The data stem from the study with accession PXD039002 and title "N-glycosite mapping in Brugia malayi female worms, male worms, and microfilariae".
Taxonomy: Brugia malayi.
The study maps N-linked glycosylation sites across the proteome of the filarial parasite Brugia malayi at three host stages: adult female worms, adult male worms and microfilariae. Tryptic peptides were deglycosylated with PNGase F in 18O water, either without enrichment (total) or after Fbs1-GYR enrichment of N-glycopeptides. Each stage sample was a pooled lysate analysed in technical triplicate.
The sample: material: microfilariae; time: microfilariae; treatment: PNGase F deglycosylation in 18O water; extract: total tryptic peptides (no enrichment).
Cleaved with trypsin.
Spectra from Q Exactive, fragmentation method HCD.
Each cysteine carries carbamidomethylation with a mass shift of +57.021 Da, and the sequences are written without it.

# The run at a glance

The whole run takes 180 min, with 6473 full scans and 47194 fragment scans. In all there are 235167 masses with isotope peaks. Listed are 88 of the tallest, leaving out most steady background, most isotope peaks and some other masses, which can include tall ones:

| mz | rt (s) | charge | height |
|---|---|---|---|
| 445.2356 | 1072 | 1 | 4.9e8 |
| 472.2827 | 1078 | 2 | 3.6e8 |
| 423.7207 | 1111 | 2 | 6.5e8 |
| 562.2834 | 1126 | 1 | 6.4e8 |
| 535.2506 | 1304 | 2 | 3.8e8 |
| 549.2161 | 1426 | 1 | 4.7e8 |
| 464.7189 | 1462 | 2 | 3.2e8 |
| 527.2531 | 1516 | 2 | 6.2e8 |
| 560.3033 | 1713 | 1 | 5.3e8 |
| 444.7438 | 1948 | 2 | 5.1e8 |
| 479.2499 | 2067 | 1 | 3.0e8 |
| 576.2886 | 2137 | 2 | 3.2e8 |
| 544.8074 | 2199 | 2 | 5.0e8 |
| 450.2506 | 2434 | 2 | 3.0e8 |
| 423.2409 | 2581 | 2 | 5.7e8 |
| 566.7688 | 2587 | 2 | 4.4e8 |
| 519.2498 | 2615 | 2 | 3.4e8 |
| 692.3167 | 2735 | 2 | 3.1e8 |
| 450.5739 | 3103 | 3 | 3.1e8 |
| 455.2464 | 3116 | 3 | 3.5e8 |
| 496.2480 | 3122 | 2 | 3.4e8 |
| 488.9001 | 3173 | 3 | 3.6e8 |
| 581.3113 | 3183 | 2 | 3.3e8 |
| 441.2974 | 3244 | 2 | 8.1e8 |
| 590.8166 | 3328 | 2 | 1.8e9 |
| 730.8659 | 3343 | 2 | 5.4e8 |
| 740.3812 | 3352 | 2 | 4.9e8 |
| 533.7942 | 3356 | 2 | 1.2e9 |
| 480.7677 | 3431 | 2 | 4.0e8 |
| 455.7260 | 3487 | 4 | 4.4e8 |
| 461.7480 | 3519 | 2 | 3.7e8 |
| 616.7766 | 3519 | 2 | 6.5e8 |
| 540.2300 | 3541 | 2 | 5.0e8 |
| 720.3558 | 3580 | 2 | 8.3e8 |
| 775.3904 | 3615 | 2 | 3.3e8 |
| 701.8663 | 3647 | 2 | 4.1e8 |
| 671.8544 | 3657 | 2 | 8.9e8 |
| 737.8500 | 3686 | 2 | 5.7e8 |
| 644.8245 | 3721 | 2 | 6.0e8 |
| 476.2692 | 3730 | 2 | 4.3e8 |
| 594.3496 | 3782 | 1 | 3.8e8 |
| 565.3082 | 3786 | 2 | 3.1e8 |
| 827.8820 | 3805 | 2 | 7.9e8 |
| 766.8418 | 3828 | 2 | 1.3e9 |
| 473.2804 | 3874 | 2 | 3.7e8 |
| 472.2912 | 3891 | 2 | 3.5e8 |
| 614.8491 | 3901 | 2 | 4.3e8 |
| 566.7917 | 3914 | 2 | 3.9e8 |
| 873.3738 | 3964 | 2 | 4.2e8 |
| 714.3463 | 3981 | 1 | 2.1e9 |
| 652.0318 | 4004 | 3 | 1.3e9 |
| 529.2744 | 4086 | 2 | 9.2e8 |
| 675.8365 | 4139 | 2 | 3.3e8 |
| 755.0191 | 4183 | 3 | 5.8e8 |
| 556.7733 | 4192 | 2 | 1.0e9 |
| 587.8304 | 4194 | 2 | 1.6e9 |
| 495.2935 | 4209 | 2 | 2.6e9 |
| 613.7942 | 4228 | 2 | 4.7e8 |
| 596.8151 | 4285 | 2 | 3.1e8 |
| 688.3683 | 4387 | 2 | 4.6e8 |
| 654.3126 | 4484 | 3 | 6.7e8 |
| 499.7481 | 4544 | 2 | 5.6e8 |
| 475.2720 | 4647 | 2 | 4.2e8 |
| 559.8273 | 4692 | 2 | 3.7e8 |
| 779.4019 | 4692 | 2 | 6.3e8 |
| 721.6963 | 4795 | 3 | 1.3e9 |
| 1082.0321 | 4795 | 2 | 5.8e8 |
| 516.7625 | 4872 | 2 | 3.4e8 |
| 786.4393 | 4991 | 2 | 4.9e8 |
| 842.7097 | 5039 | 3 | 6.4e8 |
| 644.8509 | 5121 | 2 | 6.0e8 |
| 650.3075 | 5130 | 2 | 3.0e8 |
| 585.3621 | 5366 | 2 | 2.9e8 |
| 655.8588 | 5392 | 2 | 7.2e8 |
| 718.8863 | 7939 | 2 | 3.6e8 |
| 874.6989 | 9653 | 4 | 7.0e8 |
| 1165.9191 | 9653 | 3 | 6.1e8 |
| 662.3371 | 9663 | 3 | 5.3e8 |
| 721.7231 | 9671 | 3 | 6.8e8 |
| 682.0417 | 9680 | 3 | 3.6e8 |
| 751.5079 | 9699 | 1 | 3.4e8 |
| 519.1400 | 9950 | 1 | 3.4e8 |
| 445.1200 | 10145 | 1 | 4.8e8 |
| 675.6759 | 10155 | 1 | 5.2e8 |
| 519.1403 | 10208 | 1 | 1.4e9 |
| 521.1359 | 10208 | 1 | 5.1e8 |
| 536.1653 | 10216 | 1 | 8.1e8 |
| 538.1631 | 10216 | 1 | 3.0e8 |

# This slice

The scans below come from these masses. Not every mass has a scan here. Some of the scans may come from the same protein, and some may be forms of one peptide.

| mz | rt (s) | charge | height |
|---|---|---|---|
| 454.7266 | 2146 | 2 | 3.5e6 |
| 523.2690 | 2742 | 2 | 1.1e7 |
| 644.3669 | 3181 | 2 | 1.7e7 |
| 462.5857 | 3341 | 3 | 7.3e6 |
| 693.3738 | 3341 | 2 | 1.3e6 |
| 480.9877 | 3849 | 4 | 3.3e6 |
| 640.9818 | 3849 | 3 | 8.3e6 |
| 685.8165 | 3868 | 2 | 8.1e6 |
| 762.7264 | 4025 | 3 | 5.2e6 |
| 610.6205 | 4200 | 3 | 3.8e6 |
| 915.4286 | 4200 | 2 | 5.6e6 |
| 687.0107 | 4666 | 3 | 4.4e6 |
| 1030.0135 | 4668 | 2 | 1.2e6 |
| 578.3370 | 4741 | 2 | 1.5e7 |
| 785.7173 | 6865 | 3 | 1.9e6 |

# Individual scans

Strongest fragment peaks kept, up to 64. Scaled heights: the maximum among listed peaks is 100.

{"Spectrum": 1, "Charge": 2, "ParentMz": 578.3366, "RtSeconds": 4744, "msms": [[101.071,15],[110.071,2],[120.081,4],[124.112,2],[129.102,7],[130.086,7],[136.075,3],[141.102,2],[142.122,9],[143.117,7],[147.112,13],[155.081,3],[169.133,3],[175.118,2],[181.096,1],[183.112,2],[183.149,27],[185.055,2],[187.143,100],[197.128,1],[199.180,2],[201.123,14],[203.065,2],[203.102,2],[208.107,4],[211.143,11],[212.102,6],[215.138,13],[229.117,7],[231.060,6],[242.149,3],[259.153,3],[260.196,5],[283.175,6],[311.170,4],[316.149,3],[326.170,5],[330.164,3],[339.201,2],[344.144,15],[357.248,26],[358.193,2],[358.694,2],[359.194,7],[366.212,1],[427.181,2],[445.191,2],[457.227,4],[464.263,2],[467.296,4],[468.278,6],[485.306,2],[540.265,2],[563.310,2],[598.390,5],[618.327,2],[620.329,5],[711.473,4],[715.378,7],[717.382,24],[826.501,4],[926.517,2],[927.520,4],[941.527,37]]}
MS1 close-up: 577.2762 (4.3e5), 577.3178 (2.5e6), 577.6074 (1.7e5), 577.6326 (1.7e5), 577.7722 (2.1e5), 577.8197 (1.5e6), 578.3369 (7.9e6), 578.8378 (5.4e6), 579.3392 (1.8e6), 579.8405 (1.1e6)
Candidate: TIDDLLQPIK, probability 99%
From: Hypoxia up-regulated protein 1 (Bm5992, A0A0H5SB56)
Matched peaks: 187.143 (a2) | 941.527 (y8) | 183.149 (PI-CO internal) | 357.248 (y3) | 344.144 (IDD internal) | 101.071 (imm(Q)) | 201.123 (ID-CO internal) | 147.112 (y1) | 215.138 (b2) | 211.143 (PI internal) | 130.086 (y1-NH3) | 129.102 (y1-H2O) | 229.117 (ID internal) | 468.278 (y4-NH3) | 231.060 (DD internal) | 598.390 (y5) | 260.196 (y2) | 826.501 (y7) | 467.296 (y4-H2O) | 711.473 (y6) | 457.227 (IDDL internal) | 330.164 (b3) | 242.149 (LQ internal) | 339.201 (LQP internal) | 427.181 (b4-H2O) | 485.306 (y4) | 445.191 (b4) | 540.265 (b5-H2O) | 203.065 (DD-CO internal) | 197.128 (b2-H2O)

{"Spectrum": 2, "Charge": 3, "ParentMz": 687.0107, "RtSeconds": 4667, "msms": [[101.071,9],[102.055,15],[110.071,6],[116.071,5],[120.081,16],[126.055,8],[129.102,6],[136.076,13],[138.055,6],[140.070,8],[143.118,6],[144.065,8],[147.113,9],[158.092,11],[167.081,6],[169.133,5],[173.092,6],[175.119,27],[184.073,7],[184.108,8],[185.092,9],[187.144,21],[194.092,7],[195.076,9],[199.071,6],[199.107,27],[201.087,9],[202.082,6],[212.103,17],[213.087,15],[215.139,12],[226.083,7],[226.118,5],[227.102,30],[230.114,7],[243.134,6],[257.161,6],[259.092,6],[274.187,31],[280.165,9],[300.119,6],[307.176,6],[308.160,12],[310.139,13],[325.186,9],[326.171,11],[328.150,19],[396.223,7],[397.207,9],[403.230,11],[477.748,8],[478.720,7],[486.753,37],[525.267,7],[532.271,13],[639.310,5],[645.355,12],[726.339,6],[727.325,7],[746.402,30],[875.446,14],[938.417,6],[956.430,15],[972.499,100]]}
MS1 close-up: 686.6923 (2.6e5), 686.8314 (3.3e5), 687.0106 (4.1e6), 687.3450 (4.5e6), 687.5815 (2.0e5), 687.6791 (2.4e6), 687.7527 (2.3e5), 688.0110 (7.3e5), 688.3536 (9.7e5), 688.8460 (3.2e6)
Candidate: QTIAENSETLPETIEEVR, probability 99%
From: Hypoxia up-regulated protein 1 (Bm5992, A0A0H5SB56)
Matched peaks: 972.499 (y8) | 486.753 (y8++) | 274.187 (y2) | 746.402 (y6) | 227.102 (PE internal) | 199.107 (PE-CO internal) | 175.119 (y1) | 187.144 (TI-CO internal) | 328.150 (PET internal) | 212.103 (b2-H2O) | 213.087 (b2-NH3) | 956.430 (b9-H2O) | 102.055 (imm(E)) | 875.446 (y7) | 532.271 (y4) | 310.139 (PET-H2O internal) | 215.139 (TI internal) | 645.355 (y5) | 158.092 (y1-NH3) | 403.230 (y3) | 326.171 (b3-NH3) | 397.207 (b4-NH3) | 325.186 (b3-H2O) | 201.087 (AE internal) | 101.071 (a1) | 477.748 (y8-H2O++) | 184.073 (NS-H2O internal) | 230.114 (b2) | 525.267 (b5-H2O) | 396.223 (b4-H2O) | 727.325 (b7-NH3) | 243.134 (IE internal) | 173.092 (AE-CO internal) | 259.092 (EE internal) | 726.339 (b7-H2O) | 257.161 (y2-NH3) | 202.082 (NS internal) | 639.310 (b6-H2O)

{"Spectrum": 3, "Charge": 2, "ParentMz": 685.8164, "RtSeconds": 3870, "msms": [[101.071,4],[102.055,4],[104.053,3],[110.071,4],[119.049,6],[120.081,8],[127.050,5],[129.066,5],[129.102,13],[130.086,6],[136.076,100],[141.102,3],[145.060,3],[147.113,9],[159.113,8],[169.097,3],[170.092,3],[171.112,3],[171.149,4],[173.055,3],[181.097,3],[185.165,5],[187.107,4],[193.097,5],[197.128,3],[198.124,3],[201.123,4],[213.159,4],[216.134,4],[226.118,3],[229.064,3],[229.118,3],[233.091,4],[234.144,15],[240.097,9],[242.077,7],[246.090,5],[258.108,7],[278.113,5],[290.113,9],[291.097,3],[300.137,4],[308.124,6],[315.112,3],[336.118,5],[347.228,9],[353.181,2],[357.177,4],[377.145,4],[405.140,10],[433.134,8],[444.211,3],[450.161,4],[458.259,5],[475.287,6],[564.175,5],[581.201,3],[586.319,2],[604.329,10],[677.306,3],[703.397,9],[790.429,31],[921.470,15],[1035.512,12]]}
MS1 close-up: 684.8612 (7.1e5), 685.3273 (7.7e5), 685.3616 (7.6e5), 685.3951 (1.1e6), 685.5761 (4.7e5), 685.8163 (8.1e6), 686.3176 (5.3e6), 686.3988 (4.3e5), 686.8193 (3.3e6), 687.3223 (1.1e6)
Candidate: N[Deamidated]GYNMSVEQLSK, probability 98%
From: Proteasome subunit alpha type-6 (Bm13674, A0A0H5S2H9)
Matched peaks: 136.076 (imm(Y)) | 790.429 (y7) | 234.144 (y2) | 921.470 (y8) | 129.102 (y1-H2O) | 1035.512 (y9) | 604.329 (y5) | 147.113 (y1) | 703.397 (y6) | 347.228 (y3) | 240.097 (EQ-H2O internal) | 433.134 (b4-NH3) | 159.113 (SV-CO internal) | 258.108 (EQ internal) | 130.086 (y1-NH3) | 475.287 (y4) | 308.124 (a3) | 278.113 (YN internal) | 564.175 (b5-NH3) | 246.090 (NM internal) | 336.118 (b3) | 458.259 (y4-NH3) | 187.107 (SV internal) | 101.071 (imm(Q)) | 216.134 (y2-H2O) | 102.055 (imm(E)) | 450.161 (b4) | 201.123 (LS internal) | 357.177 (VEQ internal) | 229.118 (VE internal) | 104.053 (imm(M)) | 173.055 (b2) | 145.060 (a2) | 677.306 (precursor-NH3++) | 581.201 (b5) | 169.097 (SV-H2O internal) | 444.211 (SVEQ internal) | 586.319 (y5-H2O)

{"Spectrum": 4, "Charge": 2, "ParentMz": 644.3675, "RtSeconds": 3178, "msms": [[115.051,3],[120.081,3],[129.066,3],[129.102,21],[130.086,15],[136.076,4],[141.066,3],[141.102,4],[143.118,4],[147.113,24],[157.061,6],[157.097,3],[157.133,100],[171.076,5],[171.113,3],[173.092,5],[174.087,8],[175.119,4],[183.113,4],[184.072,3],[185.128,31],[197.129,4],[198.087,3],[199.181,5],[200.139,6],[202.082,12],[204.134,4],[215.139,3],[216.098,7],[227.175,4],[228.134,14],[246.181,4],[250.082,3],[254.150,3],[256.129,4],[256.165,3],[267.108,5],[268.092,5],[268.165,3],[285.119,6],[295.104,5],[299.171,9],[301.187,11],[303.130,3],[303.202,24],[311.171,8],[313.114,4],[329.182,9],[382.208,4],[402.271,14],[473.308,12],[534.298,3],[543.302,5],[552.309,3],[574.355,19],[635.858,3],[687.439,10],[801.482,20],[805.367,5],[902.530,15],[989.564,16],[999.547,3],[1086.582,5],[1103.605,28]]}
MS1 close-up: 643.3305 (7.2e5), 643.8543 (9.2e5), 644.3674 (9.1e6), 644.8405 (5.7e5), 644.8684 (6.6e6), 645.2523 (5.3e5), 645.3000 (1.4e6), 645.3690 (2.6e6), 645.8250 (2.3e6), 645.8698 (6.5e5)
Candidate: AINSTNLTAVGVK, probability 99%
From: Proteasome subunit alpha type-6 (Bm13674, A0A0H5S2H9)
Matched peaks: 157.133 (a2) | 185.128 (b2) | 1103.605 (y11) | 303.202 (y3) | 147.113 (y1) | 129.102 (y1-H2O) | 801.482 (y8) | 574.355 (y6) | 989.564 (y10) | 130.086 (y1-NH3) | 902.530 (y9) | 228.134 (IN internal) | 402.271 (y4) | 473.308 (y5) | 202.082 (NS internal) | 687.439 (y7) | 299.171 (b3) | 329.182 (TNL internal) | 311.171 (TNL-H2O internal) | 174.087 (NS-CO internal) | 216.098 (TN internal) | 200.139 (IN-CO internal) | 285.119 (NST-H2O internal) | 1086.582 (y11-NH3) | 173.092 (TA internal) | 543.302 (y11-H2O++) | 246.181 (y2) | 197.129 (LT-H2O internal) | 143.118 (AV-CO internal) | 635.858 (precursor-NH3++) | 184.072 (NS-H2O internal) | 215.139 (LT internal) | 198.087 (TN-H2O internal) | 256.165 (VGV internal) | 552.309 (y11++) | 157.097 (VG internal) | 303.130 (NST internal) | 171.113 (AV internal)

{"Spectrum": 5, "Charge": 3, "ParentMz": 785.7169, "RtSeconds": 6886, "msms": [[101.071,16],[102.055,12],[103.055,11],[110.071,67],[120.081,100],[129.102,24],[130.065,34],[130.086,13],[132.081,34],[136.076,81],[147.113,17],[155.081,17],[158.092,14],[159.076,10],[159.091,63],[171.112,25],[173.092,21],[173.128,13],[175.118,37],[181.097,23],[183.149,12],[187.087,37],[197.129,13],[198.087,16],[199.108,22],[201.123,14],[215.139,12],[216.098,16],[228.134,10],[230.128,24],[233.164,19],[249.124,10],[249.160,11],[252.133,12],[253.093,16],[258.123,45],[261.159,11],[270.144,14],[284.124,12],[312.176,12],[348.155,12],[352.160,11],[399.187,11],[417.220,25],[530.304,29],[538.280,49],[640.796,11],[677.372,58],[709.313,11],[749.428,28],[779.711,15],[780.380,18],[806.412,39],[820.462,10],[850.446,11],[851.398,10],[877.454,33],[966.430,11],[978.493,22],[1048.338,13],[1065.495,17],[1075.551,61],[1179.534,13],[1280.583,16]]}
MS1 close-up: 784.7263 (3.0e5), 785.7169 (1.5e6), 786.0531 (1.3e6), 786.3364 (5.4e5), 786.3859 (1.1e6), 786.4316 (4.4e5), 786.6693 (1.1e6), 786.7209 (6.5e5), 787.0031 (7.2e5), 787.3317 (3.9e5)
Candidate: AWLEDHVDVNTPTAEFIQNR, probability 99%
From: Hypoxia up-regulated protein 1 (Bm5992, A0A0H5SB56)
Matched peaks: 120.081 (imm(F)) | 110.071 (imm(H)) | 159.091 (imm(W)) | 1075.551 (y9) | 677.372 (y5) | 538.280 (y9++) | 258.123 (b2) | 806.412 (y6) | 175.118 (y1) | 877.454 (y7) | 530.304 (y4) | 171.112 (TP-CO internal) | 417.220 (y3) | 230.128 (a2) | 181.097 (TP-H2O internal) | 978.493 (y8) | 199.108 (TP internal) | 173.092 (TA internal) | 233.164 (FI-CO internal) | 1065.495 (b9) | 155.081 (TA-H2O internal) | 253.093 (DH internal) | 1280.583 (b11) | 216.098 (NT internal) | 198.087 (NT-H2O internal) | 101.071 (imm(Q)) | 779.711 (precursor-H2O+++) | 158.092 (y1-NH3) | 270.144 (PTA internal) | 1179.534 (b10) | 348.155 (AEF internal) | 102.055 (imm(E)) | 252.133 (PTA-H2O internal) | 640.796 (b11++) | 352.160 (DHV internal) | 966.430 (b8) | 399.187 (PTAE internal) | 261.159 (FI internal) | 851.398 (b7)

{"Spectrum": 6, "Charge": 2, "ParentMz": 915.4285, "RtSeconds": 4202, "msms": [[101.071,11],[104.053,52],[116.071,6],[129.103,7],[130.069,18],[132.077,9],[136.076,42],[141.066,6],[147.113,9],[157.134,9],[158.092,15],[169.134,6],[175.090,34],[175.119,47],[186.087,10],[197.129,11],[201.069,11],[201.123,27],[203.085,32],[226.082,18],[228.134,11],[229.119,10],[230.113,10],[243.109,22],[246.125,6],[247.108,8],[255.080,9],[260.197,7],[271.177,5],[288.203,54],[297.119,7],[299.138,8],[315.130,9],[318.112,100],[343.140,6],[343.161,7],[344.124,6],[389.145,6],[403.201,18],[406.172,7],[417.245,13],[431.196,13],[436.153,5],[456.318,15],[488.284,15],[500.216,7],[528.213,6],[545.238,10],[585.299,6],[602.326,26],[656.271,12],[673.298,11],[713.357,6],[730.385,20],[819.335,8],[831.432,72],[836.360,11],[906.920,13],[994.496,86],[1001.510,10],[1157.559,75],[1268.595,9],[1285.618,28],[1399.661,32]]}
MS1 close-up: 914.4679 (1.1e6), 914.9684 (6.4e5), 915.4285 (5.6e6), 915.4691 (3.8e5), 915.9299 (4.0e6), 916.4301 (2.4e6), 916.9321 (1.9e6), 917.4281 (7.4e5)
Candidate: MADLNQYYTQNAELR, probability 99%
From: Proteasome subunit alpha type-6 (Bm13674, A0A0H5S2H9)
Matched peaks: 318.112 (b3) | 994.496 (y8) | 1157.559 (y9) | 831.432 (y7) | 288.203 (y2) | 104.053 (imm(M)) | 175.119 (y1) | 136.076 (imm(Y)) | 175.090 (a2) | 1399.661 (y11) | 203.085 (b2) | 1285.618 (y10) | 201.123 (DL-CO internal) | 602.326 (y5) | 243.109 (NQ internal) | 730.385 (y6) | 403.201 (a4) | 158.092 (y1-NH3) | 488.284 (y4) | 417.245 (y3) | 906.920 (precursor-NH3++) | 431.196 (b4) | 656.271 (b6-NH3) | 673.298 (b6) | 228.134 (LN internal) | 101.071 (imm(Q)) | 836.360 (b7) | 230.113 (TQ internal) | 229.119 (DL internal) | 186.087 (NA internal) | 545.238 (b5) | 1268.595 (y10-NH3) | 315.130 (NAE internal) | 819.335 (b7-NH3) | 406.172 (NQY internal) | 343.161 (DLN internal) | 297.119 (NAE-H2O internal) | 585.299 (y5-NH3) | 713.357 (y6-NH3) | 528.213 (b5-NH3) | 271.177 (y2-NH3)

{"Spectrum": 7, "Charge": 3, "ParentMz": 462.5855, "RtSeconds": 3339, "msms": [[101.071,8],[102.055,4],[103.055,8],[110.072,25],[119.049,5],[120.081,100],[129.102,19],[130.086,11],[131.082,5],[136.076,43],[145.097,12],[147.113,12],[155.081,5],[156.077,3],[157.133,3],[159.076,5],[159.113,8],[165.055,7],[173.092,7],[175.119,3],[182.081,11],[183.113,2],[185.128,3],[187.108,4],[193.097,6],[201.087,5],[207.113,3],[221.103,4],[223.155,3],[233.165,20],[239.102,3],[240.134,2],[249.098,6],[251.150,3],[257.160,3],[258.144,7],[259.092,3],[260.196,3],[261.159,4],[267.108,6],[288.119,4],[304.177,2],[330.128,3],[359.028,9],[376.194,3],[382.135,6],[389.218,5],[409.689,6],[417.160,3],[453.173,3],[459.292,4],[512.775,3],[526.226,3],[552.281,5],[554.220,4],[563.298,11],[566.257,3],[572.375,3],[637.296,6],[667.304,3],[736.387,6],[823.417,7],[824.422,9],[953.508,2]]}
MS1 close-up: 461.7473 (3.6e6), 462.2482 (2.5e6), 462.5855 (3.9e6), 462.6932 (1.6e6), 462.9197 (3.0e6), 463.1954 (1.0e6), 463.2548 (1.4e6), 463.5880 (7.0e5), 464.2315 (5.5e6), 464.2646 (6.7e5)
Candidate: FLTADEHIALQK, probability 99%
From: Hypoxia up-regulated protein 1 (Bm5992, A0A0H5SB56)
Matched peaks: 120.081 (imm(F)) | 110.072 (imm(H)) | 233.165 (a2) | 129.102 (y1-H2O) | 147.113 (y1) | 563.298 (y10++) | 130.086 (y1-NH3) | 101.071 (imm(Q)) | 258.144 (y2-NH3) | 382.135 (DEH internal) | 102.055 (imm(E)) | 288.119 (TAD internal) | 459.292 (y4) | 261.159 (b2) | 257.160 (y2-H2O) | 512.775 (y9++) | 572.375 (y5) | 453.173 (ADEH internal) | 417.160 (TADE internal) | 953.508 (y8)

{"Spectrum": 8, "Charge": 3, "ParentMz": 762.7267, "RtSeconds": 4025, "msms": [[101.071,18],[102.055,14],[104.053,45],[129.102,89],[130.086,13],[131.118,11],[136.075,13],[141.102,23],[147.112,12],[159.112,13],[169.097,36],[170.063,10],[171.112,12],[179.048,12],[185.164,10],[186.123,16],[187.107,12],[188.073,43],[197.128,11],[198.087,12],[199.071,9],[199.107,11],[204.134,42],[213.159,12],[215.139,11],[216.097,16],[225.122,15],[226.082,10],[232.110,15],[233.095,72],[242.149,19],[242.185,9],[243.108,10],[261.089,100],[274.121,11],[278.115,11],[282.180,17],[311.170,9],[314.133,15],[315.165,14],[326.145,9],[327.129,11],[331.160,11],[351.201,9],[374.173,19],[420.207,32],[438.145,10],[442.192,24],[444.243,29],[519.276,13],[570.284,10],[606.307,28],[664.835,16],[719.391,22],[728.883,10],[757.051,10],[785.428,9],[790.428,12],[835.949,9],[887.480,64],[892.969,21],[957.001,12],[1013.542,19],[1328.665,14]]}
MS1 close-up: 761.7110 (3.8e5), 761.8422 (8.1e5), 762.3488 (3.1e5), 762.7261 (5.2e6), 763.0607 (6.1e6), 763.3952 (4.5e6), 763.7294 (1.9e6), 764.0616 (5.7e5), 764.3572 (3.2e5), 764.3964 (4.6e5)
Candidate: MELQNTLKPTDQPALSVSEGK, probability 99%
From: Hypoxia up-regulated protein 1 (Bm5992, A0A0H5SB56)
Matched peaks: 261.089 (b2) | 129.102 (y1-H2O) | 233.095 (a2) | 887.480 (y9) | 104.053 (imm(M)) | 204.134 (y2) | 169.097 (PA internal) | 420.207 (y4) | 444.243 (y9++) | 606.307 (y6) | 442.192 (PTDQ internal) | 141.102 (PA-CO internal) | 719.391 (y7) | 892.969 (y17++) | 242.149 (LQ internal) | 1013.542 (y19++) | 374.173 (b3) | 101.071 (imm(Q)) | 282.180 (PAL internal) | 664.835 (y13++) | 216.097 (NT internal) | 186.123 (y2-H2O) | 314.133 (PTD internal) | 1328.665 (y13) | 315.165 (y3-H2O) | 102.055 (imm(E)) | 519.276 (y5) | 130.086 (y1-NH3) | 187.107 (y2-NH3) | 147.112 (y1) | 790.428 (y8) | 171.112 (PT-CO internal) | 198.087 (NT-H2O internal) | 957.001 (y18++) | 197.128 (TL-H2O internal) | 199.107 (PT internal) | 215.139 (TL internal) | 757.051 (precursor-NH3+++) | 243.108 (QN internal) | 728.883 (y14++) | 785.428 (y15++) | 242.185 (LK internal) | 835.949 (y16++)

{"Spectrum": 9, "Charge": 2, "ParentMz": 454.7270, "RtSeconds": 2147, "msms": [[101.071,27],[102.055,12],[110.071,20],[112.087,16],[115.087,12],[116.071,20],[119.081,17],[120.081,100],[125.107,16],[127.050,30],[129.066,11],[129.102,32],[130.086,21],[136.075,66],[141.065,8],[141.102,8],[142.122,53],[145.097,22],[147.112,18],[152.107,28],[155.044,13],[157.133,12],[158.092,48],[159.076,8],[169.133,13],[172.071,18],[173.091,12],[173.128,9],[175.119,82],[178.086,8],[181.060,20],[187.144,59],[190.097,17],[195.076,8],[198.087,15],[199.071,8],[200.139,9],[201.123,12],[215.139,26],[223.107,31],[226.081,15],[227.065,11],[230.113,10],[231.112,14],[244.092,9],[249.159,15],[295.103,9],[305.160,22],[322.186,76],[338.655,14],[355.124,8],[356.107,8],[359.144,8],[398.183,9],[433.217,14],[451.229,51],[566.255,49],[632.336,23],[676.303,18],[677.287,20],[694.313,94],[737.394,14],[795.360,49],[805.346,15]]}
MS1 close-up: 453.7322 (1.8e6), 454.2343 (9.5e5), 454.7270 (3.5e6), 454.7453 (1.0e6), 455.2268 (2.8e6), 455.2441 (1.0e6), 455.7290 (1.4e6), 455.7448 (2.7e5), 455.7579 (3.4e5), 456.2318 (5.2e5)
Candidate: LTQDEFR, probability 99%
From: Hypoxia up-regulated protein 1 (Bm5992, A0A0H5SB56)
Matched peaks: 120.081 (imm(F)) | 694.313 (y5) | 175.119 (y1) | 322.186 (y2) | 187.144 (a2) | 451.229 (y3) | 795.360 (y6) | 566.255 (y4) | 158.092 (y1-NH3) | 101.071 (imm(Q)) | 215.139 (b2) | 305.160 (y2-NH3) | 677.287 (y5-NH3) | 676.303 (y5-H2O) | 112.087 (imm(R-NH3)) | 433.217 (y3-H2O) | 338.655 (y5-H2O++) | 102.055 (imm(E)) | 230.113 (TQ internal) | 244.092 (QD internal) | 398.183 (y6++)

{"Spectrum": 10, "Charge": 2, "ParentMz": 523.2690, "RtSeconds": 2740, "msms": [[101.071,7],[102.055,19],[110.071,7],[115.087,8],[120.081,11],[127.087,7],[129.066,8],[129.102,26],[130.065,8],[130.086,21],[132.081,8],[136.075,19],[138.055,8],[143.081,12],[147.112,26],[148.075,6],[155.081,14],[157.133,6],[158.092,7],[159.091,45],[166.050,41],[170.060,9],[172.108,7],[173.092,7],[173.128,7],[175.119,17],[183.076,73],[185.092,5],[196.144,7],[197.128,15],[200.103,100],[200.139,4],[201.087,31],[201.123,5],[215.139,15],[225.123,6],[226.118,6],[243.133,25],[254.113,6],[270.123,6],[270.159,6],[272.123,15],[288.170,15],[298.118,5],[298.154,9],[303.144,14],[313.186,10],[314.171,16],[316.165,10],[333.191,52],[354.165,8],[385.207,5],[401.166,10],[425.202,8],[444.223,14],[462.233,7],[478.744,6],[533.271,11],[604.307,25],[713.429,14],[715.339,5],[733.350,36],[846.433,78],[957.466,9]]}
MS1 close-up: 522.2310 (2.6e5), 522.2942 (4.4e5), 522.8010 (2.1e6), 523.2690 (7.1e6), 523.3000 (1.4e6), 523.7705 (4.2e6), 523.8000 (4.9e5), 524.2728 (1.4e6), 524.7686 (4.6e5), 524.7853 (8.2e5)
Candidate: AQIEAAEWK, probability 99%
From: Proteasome subunit alpha type-6 (Bm13674, A0A0H5S2H9)
Matched peaks: 200.103 (b2) | 846.433 (y7) | 183.076 (b2-NH3) | 333.191 (y2) | 159.091 (imm(W)) | 733.350 (y6) | 201.087 (EA internal) | 129.102 (y1-H2O) | 147.112 (y1) | 243.133 (IE internal) | 604.307 (y5) | 130.086 (y1-NH3) | 102.055 (imm(E)) | 314.171 (IEA internal) | 272.123 (EAA internal) | 215.139 (IE-CO internal) | 444.223 (y3-H2O) | 143.081 (AA internal) | 533.271 (y4) | 401.166 (EAAE internal) | 316.165 (y2-NH3) | 313.186 (b3) | 957.466 (y8-NH3) | 115.087 (AA-CO internal) | 425.202 (b4-NH3) | 173.092 (EA-CO internal) | 172.108 (a2) | 101.071 (imm(Q)) | 462.233 (y3) | 254.113 (EAA-H2O internal) | 225.123 (IE-H2O internal) | 478.744 (y8-H2O++) | 715.339 (y6-H2O) | 385.207 (IEAA internal)

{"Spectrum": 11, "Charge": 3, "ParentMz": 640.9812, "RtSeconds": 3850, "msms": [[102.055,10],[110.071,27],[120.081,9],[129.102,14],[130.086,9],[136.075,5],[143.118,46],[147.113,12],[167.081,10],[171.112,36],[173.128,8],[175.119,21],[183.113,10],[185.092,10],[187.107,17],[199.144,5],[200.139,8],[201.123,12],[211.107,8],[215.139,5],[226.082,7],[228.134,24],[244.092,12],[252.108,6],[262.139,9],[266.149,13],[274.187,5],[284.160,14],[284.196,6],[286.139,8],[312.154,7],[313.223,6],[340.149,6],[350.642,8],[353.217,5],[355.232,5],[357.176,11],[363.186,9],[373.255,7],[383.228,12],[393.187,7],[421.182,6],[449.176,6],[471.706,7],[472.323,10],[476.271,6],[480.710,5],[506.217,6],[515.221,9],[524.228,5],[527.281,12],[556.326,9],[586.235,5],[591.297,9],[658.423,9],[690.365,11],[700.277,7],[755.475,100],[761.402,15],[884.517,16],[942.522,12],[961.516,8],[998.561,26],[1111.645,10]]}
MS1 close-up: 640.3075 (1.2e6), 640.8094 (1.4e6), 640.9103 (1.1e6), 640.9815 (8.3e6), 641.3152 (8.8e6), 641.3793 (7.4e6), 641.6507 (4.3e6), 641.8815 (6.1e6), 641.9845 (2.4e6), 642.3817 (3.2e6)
Candidate: EEAHHNLESLAVDLTDK, probability 99%
From: Hypoxia up-regulated protein 1 (Bm5992, A0A0H5SB56)
Matched peaks: 110.071 (imm(H)) | 761.402 (y7) | 129.102 (y1-H2O) | 147.113 (y1) | 357.176 (NLE internal) | 690.365 (y6) | 102.055 (a1) | 591.297 (y5) | 130.086 (y1-NH3) | 262.139 (y2) | 515.221 (b9-H2O++) | 363.186 (y3) | 350.642 (b6-H2O++) | 286.139 (AVD internal) | 961.516 (y9) | 471.706 (b8-H2O++) | 700.277 (b6-H2O) | 476.271 (y4) | 449.176 (b4-H2O) | 480.710 (b8++) | 524.228 (b9++) | 586.235 (b5-H2O)
Probably co-isolated: AVLNEPSVVVVR (2+, m/z 641.38): 171.112 (b2) | 175.119 (y1) | 274.187 (y2) | 284.196 (b3) | 373.255 (y3) | 472.323 (y4) | 527.281 (b5) | 658.423 (y6) | 755.475 (y7) | 884.517 (y8) | 998.561 (y9) | 1111.645 (y10)

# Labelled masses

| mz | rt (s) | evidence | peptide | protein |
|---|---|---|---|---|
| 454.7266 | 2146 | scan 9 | LTQDEFR | Hypoxia up-regulated protein 1 (A0A0H5SB56) |
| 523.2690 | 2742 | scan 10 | AQIEAAEWK | Proteasome subunit alpha type-6 (A0A0H5S2H9) |
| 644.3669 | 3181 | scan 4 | AINSTNLTAVGVK | Proteasome subunit alpha type-6 (A0A0H5S2H9) |
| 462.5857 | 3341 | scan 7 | FLTADEHIALQK | Hypoxia up-regulated protein 1 (A0A0H5SB56) |
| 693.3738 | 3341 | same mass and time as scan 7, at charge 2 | FLTADEHIALQK | Hypoxia up-regulated protein 1 (A0A0H5SB56) |
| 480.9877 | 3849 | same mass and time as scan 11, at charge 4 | EEAHHNLESLAVDLTDK | Hypoxia up-regulated protein 1 (A0A0H5SB56) |
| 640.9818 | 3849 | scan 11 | EEAHHNLESLAVDLTDK | Hypoxia up-regulated protein 1 (A0A0H5SB56) |
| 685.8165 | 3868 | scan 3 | N[Deamidated]GYNMSVEQLSK | Proteasome subunit alpha type-6 (A0A0H5S2H9) |
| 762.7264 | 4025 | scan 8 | MELQNTLKPTDQPALSVSEGK | Hypoxia up-regulated protein 1 (A0A0H5SB56) |
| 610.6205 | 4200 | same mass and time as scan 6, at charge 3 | MADLNQYYTQNAELR | Proteasome subunit alpha type-6 (A0A0H5S2H9) |
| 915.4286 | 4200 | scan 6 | MADLNQYYTQNAELR | Proteasome subunit alpha type-6 (A0A0H5S2H9) |
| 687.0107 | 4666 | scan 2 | QTIAENSETLPETIEEVR | Hypoxia up-regulated protein 1 (A0A0H5SB56) |
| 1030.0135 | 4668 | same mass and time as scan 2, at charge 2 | QTIAENSETLPETIEEVR | Hypoxia up-regulated protein 1 (A0A0H5SB56) |
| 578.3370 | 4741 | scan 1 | TIDDLLQPIK | Hypoxia up-regulated protein 1 (A0A0H5SB56) |
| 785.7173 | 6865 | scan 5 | AWLEDHVDVNTPTAEFIQNR | Hypoxia up-regulated protein 1 (A0A0H5SB56) |

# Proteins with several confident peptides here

- Scans 1, 2, 5, 7, 8, 9 and 11: 7 peptides of Hypoxia up-regulated protein 1 (Bm5992, A0A0H5SB56). These scans cover residues 755-778, 780-791, 798-817, 819-828, 890-910 and 942-959 of its 1005 residues.
- Scans 3, 4, 6 and 10: 4 peptides of Proteasome subunit alpha type-6 (Bm13674, A0A0H5S2H9). These scans cover residues 1085-1097, 1148-1156, 1159-1170 and 1172-1186 of its 1300 residues.